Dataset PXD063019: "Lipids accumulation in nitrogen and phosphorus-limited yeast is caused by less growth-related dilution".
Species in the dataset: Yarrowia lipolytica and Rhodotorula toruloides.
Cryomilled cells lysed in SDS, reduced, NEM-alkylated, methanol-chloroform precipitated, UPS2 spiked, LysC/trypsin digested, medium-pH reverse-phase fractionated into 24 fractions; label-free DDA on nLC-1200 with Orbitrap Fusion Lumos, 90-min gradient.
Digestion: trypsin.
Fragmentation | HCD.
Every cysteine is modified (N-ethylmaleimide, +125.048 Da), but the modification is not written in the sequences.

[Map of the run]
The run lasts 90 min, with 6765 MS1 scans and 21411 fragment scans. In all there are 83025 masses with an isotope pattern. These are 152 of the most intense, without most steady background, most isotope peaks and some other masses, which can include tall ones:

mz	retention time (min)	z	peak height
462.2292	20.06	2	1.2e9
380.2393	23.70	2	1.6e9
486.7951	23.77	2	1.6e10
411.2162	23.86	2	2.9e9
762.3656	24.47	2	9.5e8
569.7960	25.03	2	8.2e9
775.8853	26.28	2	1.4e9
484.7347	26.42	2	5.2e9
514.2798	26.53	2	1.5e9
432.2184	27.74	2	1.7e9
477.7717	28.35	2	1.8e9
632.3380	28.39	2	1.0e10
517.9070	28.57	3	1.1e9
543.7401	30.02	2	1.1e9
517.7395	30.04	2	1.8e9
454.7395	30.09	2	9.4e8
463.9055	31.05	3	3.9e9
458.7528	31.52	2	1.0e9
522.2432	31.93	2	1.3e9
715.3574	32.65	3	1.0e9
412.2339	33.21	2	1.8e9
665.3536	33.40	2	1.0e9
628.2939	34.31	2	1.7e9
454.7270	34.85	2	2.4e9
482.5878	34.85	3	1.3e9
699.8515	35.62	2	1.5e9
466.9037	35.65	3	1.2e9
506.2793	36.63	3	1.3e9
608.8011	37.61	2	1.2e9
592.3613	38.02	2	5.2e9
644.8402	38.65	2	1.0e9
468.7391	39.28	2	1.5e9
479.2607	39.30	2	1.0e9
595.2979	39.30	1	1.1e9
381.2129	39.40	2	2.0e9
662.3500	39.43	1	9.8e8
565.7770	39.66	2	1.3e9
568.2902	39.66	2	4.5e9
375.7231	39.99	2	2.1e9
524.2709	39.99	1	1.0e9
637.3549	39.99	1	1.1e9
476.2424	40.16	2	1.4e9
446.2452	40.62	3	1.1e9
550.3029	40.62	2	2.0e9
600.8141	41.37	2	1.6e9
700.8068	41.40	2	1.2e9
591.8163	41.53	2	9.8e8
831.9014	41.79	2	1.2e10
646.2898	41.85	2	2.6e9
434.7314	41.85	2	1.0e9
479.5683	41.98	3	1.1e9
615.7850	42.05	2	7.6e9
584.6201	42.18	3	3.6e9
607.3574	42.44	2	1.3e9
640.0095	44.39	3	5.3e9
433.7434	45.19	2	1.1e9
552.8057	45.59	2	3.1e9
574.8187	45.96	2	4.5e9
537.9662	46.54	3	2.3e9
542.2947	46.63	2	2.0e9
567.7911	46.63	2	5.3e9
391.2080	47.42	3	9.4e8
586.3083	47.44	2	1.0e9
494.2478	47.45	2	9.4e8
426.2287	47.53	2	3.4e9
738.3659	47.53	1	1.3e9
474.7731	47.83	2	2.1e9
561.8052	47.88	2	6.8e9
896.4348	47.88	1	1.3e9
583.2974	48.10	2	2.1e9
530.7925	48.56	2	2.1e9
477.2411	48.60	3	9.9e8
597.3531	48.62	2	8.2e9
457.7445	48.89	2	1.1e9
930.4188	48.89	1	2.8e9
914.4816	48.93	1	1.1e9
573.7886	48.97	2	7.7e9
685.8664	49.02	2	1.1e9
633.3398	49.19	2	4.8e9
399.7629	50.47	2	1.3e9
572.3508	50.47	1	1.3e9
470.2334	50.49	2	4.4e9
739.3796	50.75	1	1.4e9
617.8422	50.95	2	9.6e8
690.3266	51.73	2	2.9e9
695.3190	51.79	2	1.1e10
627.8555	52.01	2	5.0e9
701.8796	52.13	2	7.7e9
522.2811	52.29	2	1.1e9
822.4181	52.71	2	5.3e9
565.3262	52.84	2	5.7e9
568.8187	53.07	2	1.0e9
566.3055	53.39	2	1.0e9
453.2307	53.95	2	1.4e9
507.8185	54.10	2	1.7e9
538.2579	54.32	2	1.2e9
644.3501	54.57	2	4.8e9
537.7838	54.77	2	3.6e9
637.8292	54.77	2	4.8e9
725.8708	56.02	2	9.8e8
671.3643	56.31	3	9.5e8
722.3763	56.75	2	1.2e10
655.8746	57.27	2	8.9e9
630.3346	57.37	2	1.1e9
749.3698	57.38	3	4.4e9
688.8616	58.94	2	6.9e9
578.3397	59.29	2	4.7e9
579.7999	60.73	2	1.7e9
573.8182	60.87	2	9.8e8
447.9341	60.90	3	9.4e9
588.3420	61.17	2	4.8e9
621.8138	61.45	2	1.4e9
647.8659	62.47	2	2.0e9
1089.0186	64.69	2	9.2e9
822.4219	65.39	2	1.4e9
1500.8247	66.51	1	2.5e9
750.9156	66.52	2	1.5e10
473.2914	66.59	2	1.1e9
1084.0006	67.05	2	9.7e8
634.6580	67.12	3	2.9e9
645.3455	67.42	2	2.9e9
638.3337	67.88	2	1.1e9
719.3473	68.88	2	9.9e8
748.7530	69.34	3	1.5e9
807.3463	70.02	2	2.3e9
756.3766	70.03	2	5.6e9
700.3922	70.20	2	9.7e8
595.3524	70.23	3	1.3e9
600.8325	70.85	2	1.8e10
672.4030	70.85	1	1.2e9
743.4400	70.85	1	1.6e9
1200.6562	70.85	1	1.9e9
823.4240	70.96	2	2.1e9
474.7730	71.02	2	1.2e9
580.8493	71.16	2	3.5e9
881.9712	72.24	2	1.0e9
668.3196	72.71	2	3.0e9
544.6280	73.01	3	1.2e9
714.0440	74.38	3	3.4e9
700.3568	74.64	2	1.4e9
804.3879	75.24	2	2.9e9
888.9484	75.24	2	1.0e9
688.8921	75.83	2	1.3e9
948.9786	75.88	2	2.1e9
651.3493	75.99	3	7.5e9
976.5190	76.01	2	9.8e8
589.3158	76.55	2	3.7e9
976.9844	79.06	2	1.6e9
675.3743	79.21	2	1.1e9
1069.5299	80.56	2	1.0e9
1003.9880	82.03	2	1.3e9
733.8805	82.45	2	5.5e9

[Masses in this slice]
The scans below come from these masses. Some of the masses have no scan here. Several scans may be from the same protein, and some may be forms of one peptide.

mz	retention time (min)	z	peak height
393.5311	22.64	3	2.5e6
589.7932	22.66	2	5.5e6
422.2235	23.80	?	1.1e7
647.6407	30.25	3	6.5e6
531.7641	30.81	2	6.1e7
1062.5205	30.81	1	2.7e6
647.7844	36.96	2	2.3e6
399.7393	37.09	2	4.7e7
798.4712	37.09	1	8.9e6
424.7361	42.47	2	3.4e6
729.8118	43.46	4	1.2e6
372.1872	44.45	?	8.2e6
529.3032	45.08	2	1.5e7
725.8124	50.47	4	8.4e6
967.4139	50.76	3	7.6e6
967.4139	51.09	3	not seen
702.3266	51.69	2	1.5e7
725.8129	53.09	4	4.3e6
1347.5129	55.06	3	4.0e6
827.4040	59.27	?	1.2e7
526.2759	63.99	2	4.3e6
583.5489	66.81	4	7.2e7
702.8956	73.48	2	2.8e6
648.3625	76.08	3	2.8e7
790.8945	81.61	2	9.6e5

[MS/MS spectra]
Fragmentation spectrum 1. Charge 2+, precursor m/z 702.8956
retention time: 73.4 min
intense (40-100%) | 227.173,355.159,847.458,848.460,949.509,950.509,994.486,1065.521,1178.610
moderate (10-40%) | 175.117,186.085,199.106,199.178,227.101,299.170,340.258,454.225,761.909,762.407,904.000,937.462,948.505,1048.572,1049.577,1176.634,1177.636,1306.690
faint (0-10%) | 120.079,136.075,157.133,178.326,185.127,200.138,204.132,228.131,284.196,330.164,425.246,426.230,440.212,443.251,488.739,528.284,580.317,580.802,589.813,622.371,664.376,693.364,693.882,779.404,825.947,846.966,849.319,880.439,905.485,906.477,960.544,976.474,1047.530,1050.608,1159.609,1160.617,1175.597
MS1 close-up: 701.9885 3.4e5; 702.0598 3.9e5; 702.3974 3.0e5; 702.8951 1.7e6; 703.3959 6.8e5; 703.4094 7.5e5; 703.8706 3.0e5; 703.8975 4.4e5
ID: LLIAGGTDFATLGR, probability 0.99
Fragment ions:
immonium F 120.079
y1 175.117
int(AGG) 186.085
a2 199.178
b2 227.173
int(IAGG) 299.170
b3 340.258
y10-H2O++ 488.739
y12-H2O++ 580.802
y12++ 589.813
y6 664.376
parent-H2O++ 693.882
y7 779.404
y8 880.439
y9 937.462
y10-H2O 976.474
y10 994.486
y11-H2O 1047.530
y11 1065.521
y12-H2O 1160.617
y12 1178.610

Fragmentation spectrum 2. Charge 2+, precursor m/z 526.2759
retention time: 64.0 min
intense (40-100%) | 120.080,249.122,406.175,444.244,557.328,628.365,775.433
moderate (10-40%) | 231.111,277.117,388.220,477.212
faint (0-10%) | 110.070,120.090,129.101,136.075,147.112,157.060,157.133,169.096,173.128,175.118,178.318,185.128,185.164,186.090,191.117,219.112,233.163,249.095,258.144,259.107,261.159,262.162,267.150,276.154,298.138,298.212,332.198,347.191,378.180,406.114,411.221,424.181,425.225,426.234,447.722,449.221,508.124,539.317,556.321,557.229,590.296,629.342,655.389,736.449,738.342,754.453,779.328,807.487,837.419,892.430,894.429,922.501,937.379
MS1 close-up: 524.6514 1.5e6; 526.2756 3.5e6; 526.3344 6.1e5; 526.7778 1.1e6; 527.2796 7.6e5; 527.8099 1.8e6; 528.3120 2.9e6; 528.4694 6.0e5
ID: EFFALPAEK, probability 0.99
Fragment ions:
immonium F 120.080
y1-H2O 129.101
y1 147.112
int(PA) 169.096
int(FA-CO) 191.117
int(FA) 219.112
a2 249.122
y2-H2O 258.144
b2-H2O 259.107
y2 276.154
b2 277.117
int(PAE) 298.138
int(FAL) 332.198
y3 347.191
y7++ 388.220
b3-H2O 406.175
int(LPAE) 411.221
b3 424.181
y4-H2O 426.234
y4 444.244
b4-H2O 477.212
y5-H2O 539.317
y5 557.328
b5-H2O 590.296
y6 628.365
y7 775.433
y8 922.501
Another precursor seems to contribute: AILVVGLNPR, 2+, precursor 526.33. Ions: y1 175.118, b2 185.128, b3 298.212, y5 556.321, y6 655.389, y7 754.453

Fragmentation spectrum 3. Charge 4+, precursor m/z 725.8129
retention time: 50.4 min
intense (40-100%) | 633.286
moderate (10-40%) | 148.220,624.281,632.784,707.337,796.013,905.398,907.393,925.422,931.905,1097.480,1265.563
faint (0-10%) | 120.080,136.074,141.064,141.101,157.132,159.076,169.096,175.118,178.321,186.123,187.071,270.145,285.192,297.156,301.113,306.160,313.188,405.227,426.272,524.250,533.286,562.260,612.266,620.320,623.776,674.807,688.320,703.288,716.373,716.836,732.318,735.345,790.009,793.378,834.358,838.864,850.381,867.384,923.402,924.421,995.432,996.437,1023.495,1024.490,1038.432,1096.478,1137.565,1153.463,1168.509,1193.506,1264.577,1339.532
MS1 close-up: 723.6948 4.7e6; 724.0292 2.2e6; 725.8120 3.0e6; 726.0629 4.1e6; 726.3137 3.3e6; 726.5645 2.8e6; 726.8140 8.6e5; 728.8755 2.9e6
ID: GENVDPANRGDVHEAWDMGDDSQVMR, probability 0.99
Fragment ions:
a2 159.076
y1 175.118
b2 187.071
b3 301.113
y2 306.160
y3 405.227
y4 533.286
b6 612.266
y5 620.320
y6 735.345
y21+++ 796.013
y22+++ 834.358
y7 850.381
y23+++ 867.384
y24+++ 905.398
y8 907.393
b17-NH3++ 923.402
b17++ 931.905
y9 1038.432
y10 1153.463
y21++ 1193.506
y11 1339.532

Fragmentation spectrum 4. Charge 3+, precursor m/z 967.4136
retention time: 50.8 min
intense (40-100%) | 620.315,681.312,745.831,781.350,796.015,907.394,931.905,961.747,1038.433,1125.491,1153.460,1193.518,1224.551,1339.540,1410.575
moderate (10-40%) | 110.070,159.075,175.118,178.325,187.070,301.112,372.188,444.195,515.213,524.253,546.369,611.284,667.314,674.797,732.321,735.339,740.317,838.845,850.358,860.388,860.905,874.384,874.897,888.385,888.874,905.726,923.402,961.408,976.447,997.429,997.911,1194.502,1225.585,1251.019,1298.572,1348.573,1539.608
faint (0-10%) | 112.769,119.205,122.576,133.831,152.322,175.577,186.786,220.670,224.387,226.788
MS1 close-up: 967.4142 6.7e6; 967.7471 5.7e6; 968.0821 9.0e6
Same neutral mass as scan 3, in a different charge state and at about the same time. Recurring here: that scan's y1, y5, y6, y8, y9, y10, y11 and y21++.
ID: GENVDPANRGDVHEAWDMGDDSQVMR, probability 0.99
Fragment ions:
immonium H 110.070
a2 159.075
y1 175.118
b2 187.070
b3 301.112
b5 515.213
int(PANRGD) 611.284
y5 620.315
b13++ 681.312
y6 735.339
b14++ 745.831
b15++ 781.350
y14++ 838.845
y7 850.358
b16++ 874.384
y15++ 888.385
y8 907.394
b17-NH3++ 923.402
b17++ 931.905
parent-H2O+++ 961.408
parent-NH3+++ 961.747
b18++ 997.429
y9 1038.433
b11 1125.491
y10 1153.460
y21++ 1193.518
b12 1224.551
y22++ 1251.019
y11 1339.540
y24-H2O++ 1348.573
y12 1410.575
y13 1539.608

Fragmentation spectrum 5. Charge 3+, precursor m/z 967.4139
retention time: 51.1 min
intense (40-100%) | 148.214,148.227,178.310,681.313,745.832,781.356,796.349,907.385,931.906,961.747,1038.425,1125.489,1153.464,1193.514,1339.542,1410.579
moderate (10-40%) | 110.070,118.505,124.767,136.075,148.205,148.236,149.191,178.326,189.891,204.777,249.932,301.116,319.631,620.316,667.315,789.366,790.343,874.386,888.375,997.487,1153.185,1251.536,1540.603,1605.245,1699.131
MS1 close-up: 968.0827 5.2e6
Same precursor as scan 4 and at about the same time. The peaks in common include that scan's y5, y8, y9, y10, y11, y12, y15++ and y21++.
ID: GENVDPANRGDVHEAWDMGDDSQVMR, probability 0.90
Fragment ions:
immonium H 110.070
b3 301.116
y5 620.316
b13++ 681.313
b14++ 745.832
b15++ 781.356
b16++ 874.386
y15++ 888.375
y8 907.385
b17++ 931.906
parent-NH3+++ 961.747
y9 1038.425
b11 1125.489
y10 1153.464
y21++ 1193.514
y11 1339.542
y12 1410.579

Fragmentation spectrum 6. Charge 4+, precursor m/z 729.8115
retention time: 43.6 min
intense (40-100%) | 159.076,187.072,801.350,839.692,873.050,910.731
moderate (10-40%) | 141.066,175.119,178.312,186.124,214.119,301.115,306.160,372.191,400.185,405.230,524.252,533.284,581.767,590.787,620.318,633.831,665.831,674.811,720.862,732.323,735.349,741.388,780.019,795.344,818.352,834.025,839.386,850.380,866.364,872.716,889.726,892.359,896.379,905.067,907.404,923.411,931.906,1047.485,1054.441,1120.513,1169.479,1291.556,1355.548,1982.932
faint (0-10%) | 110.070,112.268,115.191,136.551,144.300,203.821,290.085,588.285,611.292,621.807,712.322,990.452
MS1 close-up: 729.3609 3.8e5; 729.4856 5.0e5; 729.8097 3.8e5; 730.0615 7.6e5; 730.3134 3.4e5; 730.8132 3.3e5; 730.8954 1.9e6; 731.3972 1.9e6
Against scan 3, this peptide measures about 15.99 Da heavier. Shared peaks include that scan's y1, y2, y3, y4, y5, y6, y7 and y8. Shifted by that mass, divided by the ion's charge: scan 3's y9 to 1054.441, y10 to 1169.479, y11 to 1355.548, y21+++ to 801.350, y22+++ to 839.692.
ID: GENVDPANRGDVHEAWDM(ox)GDDSQVMR, probability 0.99
Fragment ions:
immonium H 110.070
a2 159.076
y1 175.119
int(NV-CO) 186.124
b2 187.072
int(NV) 214.119
b3 301.115
y2 306.160
a4 372.191
b4 400.185
y3 405.230
y4 533.284
int(PANRGD) 611.292
y5 620.318
y6 735.349
y21+++ 801.350
y22+++ 839.692
y7 850.380
y23+++ 872.716
y23+++ iso1 873.050
y15++ 896.379
y8 907.404
y24+++ 910.731
b17-NH3++ 923.411
b17++ 931.906
y9 1054.441
y10 1169.479
y11 1355.548

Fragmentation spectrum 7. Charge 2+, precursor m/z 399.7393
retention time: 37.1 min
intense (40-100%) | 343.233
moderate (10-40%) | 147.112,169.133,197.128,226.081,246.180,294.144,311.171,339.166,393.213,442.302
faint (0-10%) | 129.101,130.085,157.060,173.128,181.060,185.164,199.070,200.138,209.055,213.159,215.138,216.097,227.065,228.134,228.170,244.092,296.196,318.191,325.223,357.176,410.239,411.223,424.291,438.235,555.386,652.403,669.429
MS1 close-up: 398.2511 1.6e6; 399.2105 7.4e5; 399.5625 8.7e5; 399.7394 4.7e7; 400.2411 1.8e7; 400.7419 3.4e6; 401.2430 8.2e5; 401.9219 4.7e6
ID: ENLVPVK, probability 0.99
Fragment ions:
y1-H2O 129.101
y1-NH3 130.085
y1 147.112
int(VP-CO) 169.133
int(LV-CO) 185.164
int(VP) 197.128
int(NL-CO) 200.138
int(LV) 213.159
a2 216.097
b2-H2O 226.081
b2-NH3 227.065
int(NL) 228.134
y2-H2O 228.170
b2 244.092
y2 246.180
int(VPV) 296.196
y3-H2O 325.223
b3-H2O 339.166
y3 343.233
b3 357.176
y4-H2O 424.291
b4-H2O 438.235
y4 442.302
y5 555.386
y6-NH3 652.403
y6 669.429

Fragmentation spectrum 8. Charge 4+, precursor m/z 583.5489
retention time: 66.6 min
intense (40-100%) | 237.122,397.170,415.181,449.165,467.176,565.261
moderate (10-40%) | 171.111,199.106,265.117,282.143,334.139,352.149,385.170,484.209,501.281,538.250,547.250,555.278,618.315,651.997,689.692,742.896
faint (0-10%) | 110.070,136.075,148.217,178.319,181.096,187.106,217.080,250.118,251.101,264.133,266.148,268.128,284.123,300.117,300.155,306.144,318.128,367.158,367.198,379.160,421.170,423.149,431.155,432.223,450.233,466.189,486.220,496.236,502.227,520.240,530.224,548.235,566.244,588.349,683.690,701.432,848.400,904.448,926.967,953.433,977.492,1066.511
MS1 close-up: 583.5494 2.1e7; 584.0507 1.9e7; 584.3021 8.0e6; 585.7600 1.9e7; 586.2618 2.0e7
ID: TYLTGSSHPTVADYHLWAALK, probability 0.90
Fragment ions:
immonium H 110.070
immonium Y 136.075
a2 237.122
b2 265.117
y8++ 501.281
y5 588.349
y17+++ 618.315
y18+++ 651.997
y19+++ 689.692
y6 701.432
y13++ 742.896
y17++ 926.967
y18++ 977.492

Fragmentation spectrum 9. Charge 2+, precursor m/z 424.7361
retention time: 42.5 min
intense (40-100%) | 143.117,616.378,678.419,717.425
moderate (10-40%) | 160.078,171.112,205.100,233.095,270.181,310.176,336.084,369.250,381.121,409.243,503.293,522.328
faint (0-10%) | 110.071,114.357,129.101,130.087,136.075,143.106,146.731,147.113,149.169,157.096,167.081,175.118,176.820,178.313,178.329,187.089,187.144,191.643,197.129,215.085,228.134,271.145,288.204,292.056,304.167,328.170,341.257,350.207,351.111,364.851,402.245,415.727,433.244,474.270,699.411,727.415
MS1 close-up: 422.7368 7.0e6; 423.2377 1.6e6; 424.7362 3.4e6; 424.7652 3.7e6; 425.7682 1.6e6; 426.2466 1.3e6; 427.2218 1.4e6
ID: MTLTNLR, probability 0.90; MTLNTLR, probability 0.10
Another sequence also explains some of the peaks.
Fragment ions for the first candidate:
y1 175.118
a2 205.100
b2-H2O 215.085
b2 233.095
y2 288.204
b3-H2O 328.170
y6-H2O++ 350.207
y3 402.245
parent-H2O++ 415.727
y4 503.293
y5 616.378
y6-H2O 699.411
y6 717.425

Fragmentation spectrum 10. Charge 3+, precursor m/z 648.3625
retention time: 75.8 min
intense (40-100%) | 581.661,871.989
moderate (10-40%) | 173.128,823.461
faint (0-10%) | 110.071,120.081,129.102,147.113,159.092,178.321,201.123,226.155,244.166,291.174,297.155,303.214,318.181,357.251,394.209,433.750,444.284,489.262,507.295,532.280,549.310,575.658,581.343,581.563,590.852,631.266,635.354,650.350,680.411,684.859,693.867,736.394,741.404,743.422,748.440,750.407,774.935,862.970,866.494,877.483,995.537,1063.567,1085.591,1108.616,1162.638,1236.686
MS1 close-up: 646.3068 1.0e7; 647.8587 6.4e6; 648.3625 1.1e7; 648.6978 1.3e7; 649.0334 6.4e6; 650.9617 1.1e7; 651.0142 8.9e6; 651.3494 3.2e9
ID: SLPPAQIQLEWVHSLPK, probability 0.99
Fragment ions:
immonium H 110.071
y1-H2O 129.102
y1 147.113
immonium W 159.092
a2 173.128
b2 201.123
y2-H2O 226.155
y2 244.166
y5++ 291.174
int(PAQ) 297.155
y3 357.251
int(PPAQ) 394.209
y7++ 433.750
y4 444.284
y8-H2O++ 489.262
int(PPAQI) 507.295
y14+++ 549.310
y5 581.343
y15+++ 581.661
int(PPAQIQ) 635.354
y6 680.411
b13-H2O++ 741.404
b13++ 750.407
y13++ 774.935
y14++ 823.461
y15-H2O++ 862.970
y7 866.494
y15++ 871.989
y8 995.537
y9 1108.616
y10 1236.686

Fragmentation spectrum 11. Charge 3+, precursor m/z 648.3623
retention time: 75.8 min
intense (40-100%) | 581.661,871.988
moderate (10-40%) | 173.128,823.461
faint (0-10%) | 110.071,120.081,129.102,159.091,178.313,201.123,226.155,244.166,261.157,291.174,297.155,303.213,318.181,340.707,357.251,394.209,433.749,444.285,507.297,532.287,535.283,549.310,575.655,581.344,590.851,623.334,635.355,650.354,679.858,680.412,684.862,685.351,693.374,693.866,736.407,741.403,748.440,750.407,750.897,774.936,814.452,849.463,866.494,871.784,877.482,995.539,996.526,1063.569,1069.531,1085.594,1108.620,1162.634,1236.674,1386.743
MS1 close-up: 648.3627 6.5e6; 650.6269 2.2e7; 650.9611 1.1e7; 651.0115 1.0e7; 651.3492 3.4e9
The same precursor as scan 10 and at about the same time. The peaks in common include scan 10's y8, y9, y10, y13++, y14++, y14+++, y15++ and y15+++.
ID: SLPPAQIQLEWVHSLPK, probability 0.99
Fragment ions:
immonium H 110.071
y1-H2O 129.102
immonium W 159.091
a2 173.128
b2 201.123
y2-H2O 226.155
y2 244.166
y5++ 291.174
int(PAQ) 297.155
y6++ 340.707
y3 357.251
int(PPAQ) 394.209
y7++ 433.749
y4 444.285
int(PPAQI) 507.297
y14+++ 549.310
y5 581.344
y15+++ 581.661
int(PPAQIQ) 635.355
y6 680.412
b13-H2O++ 741.403
b13++ 750.407
y13++ 774.936
y14-H2O++ 814.452
y14++ 823.461
y7-NH3 849.463
y7 866.494
y15++ 871.988
y8 995.539
y9 1108.620
y10 1236.674

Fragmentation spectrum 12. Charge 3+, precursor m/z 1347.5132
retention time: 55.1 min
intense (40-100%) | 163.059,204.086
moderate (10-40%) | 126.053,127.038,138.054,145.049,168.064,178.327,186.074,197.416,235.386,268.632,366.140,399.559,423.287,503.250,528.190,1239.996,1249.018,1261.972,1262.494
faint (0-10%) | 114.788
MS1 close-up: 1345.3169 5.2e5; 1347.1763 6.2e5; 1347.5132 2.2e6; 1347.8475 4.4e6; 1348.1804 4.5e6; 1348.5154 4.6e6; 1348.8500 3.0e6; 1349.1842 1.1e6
ID: unknown

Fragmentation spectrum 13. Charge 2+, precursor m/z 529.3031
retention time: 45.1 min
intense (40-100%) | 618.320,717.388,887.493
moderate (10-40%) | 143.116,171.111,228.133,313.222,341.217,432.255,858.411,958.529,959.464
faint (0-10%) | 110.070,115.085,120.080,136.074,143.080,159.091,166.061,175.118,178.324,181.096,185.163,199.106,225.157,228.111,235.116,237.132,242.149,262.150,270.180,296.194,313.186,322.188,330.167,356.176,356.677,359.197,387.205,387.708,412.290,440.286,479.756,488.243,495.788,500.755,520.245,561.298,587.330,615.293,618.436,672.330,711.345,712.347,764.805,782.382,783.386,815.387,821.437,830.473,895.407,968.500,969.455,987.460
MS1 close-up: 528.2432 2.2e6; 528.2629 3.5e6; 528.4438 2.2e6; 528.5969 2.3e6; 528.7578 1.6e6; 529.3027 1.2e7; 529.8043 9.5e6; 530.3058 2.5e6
ID: VAGLVGEGLSR, probability 0.99
Fragment ions:
a2 143.116
b2 171.111
y1 175.118
b3 228.133
int(AGL) 242.149
y2 262.150
int(GLV) 270.180
a4 313.222
b4 341.217
y7++ 359.197
a5 412.290
y4 432.255
b5 440.286
y5 561.298
y6 618.320
y7 717.388
y8 830.473
y9 887.493
y10 958.529

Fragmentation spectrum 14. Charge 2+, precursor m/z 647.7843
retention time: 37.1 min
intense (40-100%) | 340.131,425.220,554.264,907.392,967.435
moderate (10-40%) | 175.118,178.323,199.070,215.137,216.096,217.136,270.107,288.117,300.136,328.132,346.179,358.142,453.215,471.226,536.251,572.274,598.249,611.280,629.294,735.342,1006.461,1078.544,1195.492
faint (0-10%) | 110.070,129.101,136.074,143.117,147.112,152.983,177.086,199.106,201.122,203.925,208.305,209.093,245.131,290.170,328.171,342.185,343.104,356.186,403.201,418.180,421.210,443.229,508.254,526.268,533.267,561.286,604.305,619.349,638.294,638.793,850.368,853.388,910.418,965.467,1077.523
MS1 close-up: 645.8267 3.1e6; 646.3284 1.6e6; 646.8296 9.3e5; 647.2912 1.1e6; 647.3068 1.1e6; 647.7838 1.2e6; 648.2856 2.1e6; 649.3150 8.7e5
ID: VCGGYEADEVK, probability 0.99
Fragment ions:
y1-H2O 129.101
immonium Y 136.074
y1 147.112
a2 300.136
b2 328.132
y5 561.286
y10++ 598.249
y7 853.388
y8 910.418
y9 967.435
y10 1195.492

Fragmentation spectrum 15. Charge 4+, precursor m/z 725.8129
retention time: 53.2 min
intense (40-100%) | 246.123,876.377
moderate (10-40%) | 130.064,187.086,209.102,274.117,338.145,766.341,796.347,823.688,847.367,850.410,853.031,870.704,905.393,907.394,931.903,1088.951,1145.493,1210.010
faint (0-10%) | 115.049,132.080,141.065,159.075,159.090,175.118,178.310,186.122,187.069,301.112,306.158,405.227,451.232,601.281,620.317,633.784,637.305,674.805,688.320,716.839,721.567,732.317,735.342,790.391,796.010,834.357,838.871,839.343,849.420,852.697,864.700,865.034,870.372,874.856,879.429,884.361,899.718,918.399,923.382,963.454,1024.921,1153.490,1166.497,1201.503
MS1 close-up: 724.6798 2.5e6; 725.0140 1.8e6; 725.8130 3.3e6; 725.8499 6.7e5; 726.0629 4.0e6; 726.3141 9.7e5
The same precursor as scan 3, but 3 min later. Shared peaks include that scan's y2, y3, y5, y6, y8, y21+++, y22+++ and y24+++.
ID: GENVDPANRGDVHEAWDMGDDSQVMR, probability 0.90
Fragment ions:
a2 159.075
immonium W 159.090
y1 175.118
b2 187.069
b3 301.112
y2 306.158
y3 405.227
y5 620.317
y6 735.342
y21+++ 796.010
y21+++ iso1 796.347
y22+++ 834.357
y24+++ 905.393
y8 907.394
b17-NH3++ 923.382
b17++ 931.903

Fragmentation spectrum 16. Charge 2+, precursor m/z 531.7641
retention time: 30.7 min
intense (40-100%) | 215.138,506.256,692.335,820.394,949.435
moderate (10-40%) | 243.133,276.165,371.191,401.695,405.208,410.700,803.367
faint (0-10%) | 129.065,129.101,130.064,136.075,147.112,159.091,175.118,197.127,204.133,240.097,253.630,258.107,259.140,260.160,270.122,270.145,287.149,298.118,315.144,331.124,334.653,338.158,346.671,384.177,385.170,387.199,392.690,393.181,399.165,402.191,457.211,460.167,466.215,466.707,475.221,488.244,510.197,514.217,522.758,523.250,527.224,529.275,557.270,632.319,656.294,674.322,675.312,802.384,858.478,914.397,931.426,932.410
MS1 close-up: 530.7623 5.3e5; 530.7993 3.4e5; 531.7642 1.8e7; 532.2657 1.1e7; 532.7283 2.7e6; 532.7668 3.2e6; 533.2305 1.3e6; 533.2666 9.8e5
ID: IEQWTETR, probability 0.99
Fragment ions:
immonium W 159.091
y1 175.118
a2 215.138
int(EQ-H2O) 240.097
b2 243.133
y4++ 253.630
int(EQ) 258.107
y2-NH3 259.140
y2 276.165
int(QW-CO) 287.149
int(QW) 315.144
y5-NH3++ 338.158
y5++ 346.671
b3 371.191
y3-H2O 387.199
y6-H2O++ 401.695
y6-NH3++ 402.191
y3 405.208
y6++ 410.700
y7-H2O++ 466.215
y7-NH3++ 466.707
y7++ 475.221
y4-H2O 488.244
y4 506.256
parent-H2O++ 522.758
parent-NH3++ 523.250
a4 529.275
b4 557.270
y5-H2O 674.322
y5-NH3 675.312
y5 692.335
y6-H2O 802.384
y6-NH3 803.367
y6 820.394
y7-H2O 931.426
y7-NH3 932.410
y7 949.435

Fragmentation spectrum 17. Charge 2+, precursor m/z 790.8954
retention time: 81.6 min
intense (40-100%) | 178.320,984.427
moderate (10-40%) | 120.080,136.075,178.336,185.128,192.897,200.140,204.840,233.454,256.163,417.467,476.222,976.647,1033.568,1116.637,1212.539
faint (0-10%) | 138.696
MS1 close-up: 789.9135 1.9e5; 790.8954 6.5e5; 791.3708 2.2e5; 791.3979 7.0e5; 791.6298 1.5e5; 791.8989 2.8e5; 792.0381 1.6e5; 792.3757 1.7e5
ID: ALALDLPEDYFADK, probability 0.90
Fragment ions:
immonium F 120.080
immonium Y 136.075
b2 185.128
b3 256.163
y8 984.427
y10 1212.539

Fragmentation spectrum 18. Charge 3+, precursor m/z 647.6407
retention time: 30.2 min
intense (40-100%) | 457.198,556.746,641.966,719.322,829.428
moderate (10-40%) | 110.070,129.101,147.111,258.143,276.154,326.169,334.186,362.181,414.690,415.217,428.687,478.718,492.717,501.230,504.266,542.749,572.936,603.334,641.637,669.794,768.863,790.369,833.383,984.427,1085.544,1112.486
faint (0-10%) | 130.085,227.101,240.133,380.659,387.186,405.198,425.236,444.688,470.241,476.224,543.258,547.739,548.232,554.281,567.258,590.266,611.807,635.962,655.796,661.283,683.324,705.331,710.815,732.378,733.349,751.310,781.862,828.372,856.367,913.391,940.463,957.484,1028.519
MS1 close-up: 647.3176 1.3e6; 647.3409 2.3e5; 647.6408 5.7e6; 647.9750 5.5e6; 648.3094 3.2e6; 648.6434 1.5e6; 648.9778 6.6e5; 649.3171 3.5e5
ID: no peptide assigned

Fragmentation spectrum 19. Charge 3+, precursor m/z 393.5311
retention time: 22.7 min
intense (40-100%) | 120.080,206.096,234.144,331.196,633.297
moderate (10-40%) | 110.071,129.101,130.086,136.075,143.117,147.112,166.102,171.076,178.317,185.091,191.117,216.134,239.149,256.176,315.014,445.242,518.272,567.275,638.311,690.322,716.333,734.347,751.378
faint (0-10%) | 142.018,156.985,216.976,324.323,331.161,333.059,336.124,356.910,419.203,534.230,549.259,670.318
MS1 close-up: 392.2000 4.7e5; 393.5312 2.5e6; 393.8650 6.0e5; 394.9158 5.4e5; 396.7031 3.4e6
ID: VRFDDTNPSK, probability 0.99
Fragment ions:
b2-NH3++ 120.080
y1-H2O 129.101
y1-NH3 130.086
y1 147.112
y3++ 166.102
int(PS) 185.091
y2-H2O 216.134
y2 234.144
b2-NH3 239.149
b2 256.176
y6++ 331.161
y3 331.196
int(RFD) 419.203
y4 445.242
b4 518.272
int(RFDD) 534.230
b5 633.297
b6-H2O 716.333
b6 734.347

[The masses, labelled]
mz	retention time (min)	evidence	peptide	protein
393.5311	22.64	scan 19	VRFDDTNPSK	glutamate--tRNA ligase (A0A0K3CNL8)
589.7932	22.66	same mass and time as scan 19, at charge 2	VRFDDTNPSK	glutamate--tRNA ligase (A0A0K3CNL8)
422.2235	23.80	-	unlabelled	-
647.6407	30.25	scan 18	unlabelled	-
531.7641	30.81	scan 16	IEQWTETR	Squalene synthase (A0A0K3CJE1)
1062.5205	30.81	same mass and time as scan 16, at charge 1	IEQWTETR	Squalene synthase (A0A0K3CJE1)
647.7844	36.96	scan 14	VCGGYEADEVK	Regulator of chromosome condensation 1/beta-lactamase-inhibitor protein II (A0A2T0AFZ0)
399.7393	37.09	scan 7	ENLVPVK	glutamate--tRNA ligase (A0A0K3CNL8)
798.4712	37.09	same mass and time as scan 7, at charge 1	ENLVPVK	glutamate--tRNA ligase (A0A0K3CNL8)
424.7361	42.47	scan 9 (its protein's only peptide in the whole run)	MTLTNLR	Rho-GAP domain-containing protein (A0A0K3CJ88) (rests on one peptide)
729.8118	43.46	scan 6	GENVDPANRGDVHEAWDM(ox)GDDSQVMR	Fe2OG dioxygenase domain-containing protein (A0A2T0AAR1)
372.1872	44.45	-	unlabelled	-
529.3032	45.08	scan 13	VAGLVGEGLSR	Squalene synthase (A0A0K3CJE1)
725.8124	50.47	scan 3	GENVDPANRGDVHEAWDMGDDSQVMR	Fe2OG dioxygenase domain-containing protein (A0A2T0AAR1)
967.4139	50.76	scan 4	GENVDPANRGDVHEAWDMGDDSQVMR	Fe2OG dioxygenase domain-containing protein (A0A2T0AAR1)
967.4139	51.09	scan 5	GENVDPANRGDVHEAWDMGDDSQVMR	Fe2OG dioxygenase domain-containing protein (A0A2T0AAR1)
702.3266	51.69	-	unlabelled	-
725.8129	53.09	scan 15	GENVDPANRGDVHEAWDMGDDSQVMR	Fe2OG dioxygenase domain-containing protein (A0A2T0AAR1)
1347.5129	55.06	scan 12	unlabelled	-
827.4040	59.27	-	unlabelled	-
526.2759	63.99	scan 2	EFFALPAEK	Fe2OG dioxygenase domain-containing protein (A0A2T0AAR1)
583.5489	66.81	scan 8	TYLTGSSHPTVADYHLWAALK	glutamate--tRNA ligase (A0A0K3CNL8)
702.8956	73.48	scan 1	LLIAGGTDFATLGR	Regulator of chromosome condensation 1/beta-lactamase-inhibitor protein II (A0A2T0AFZ0)
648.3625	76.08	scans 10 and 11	SLPPAQIQLEWVHSLPK	glutamate--tRNA ligase (A0A0K3CNL8)
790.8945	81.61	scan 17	ALALDLPEDYFADK	Fe2OG dioxygenase domain-containing protein (A0A2T0AAR1)

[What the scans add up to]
- Scans 1 and 14: 2 peptides of Regulator of chromosome condensation 1/beta-lactamase-inhibitor protein II (AAT19DRAFT_12322, A0A2T0AFZ0). These scans cover residues 14-27 and 548-558 of its 633 residues.
- Scans 2, 3, 4, 5, 6, 15 and 17: 3 peptides of Fe2OG dioxygenase domain-containing protein (AAT19DRAFT_14068, A0A2T0AAR1). These scans cover residues 180-188, 208-233 and 274-287 of its 433 residues.
- Scans 7, 8, 10, 11 and 19: 4 peptides of glutamate--tRNA ligase (FGENESH: predicted gene_13.274, A0A0K3CNL8). These scans cover residues 28-44, 122-142, 253-262 and 532-538 of its 835 residues.
- Scans 13 and 16: 2 peptides of Squalene synthase (FGENESH: predicted gene_9.285, A0A0K3CJE1). These scans cover residues 195-205 and 386-393 of its 506 residues.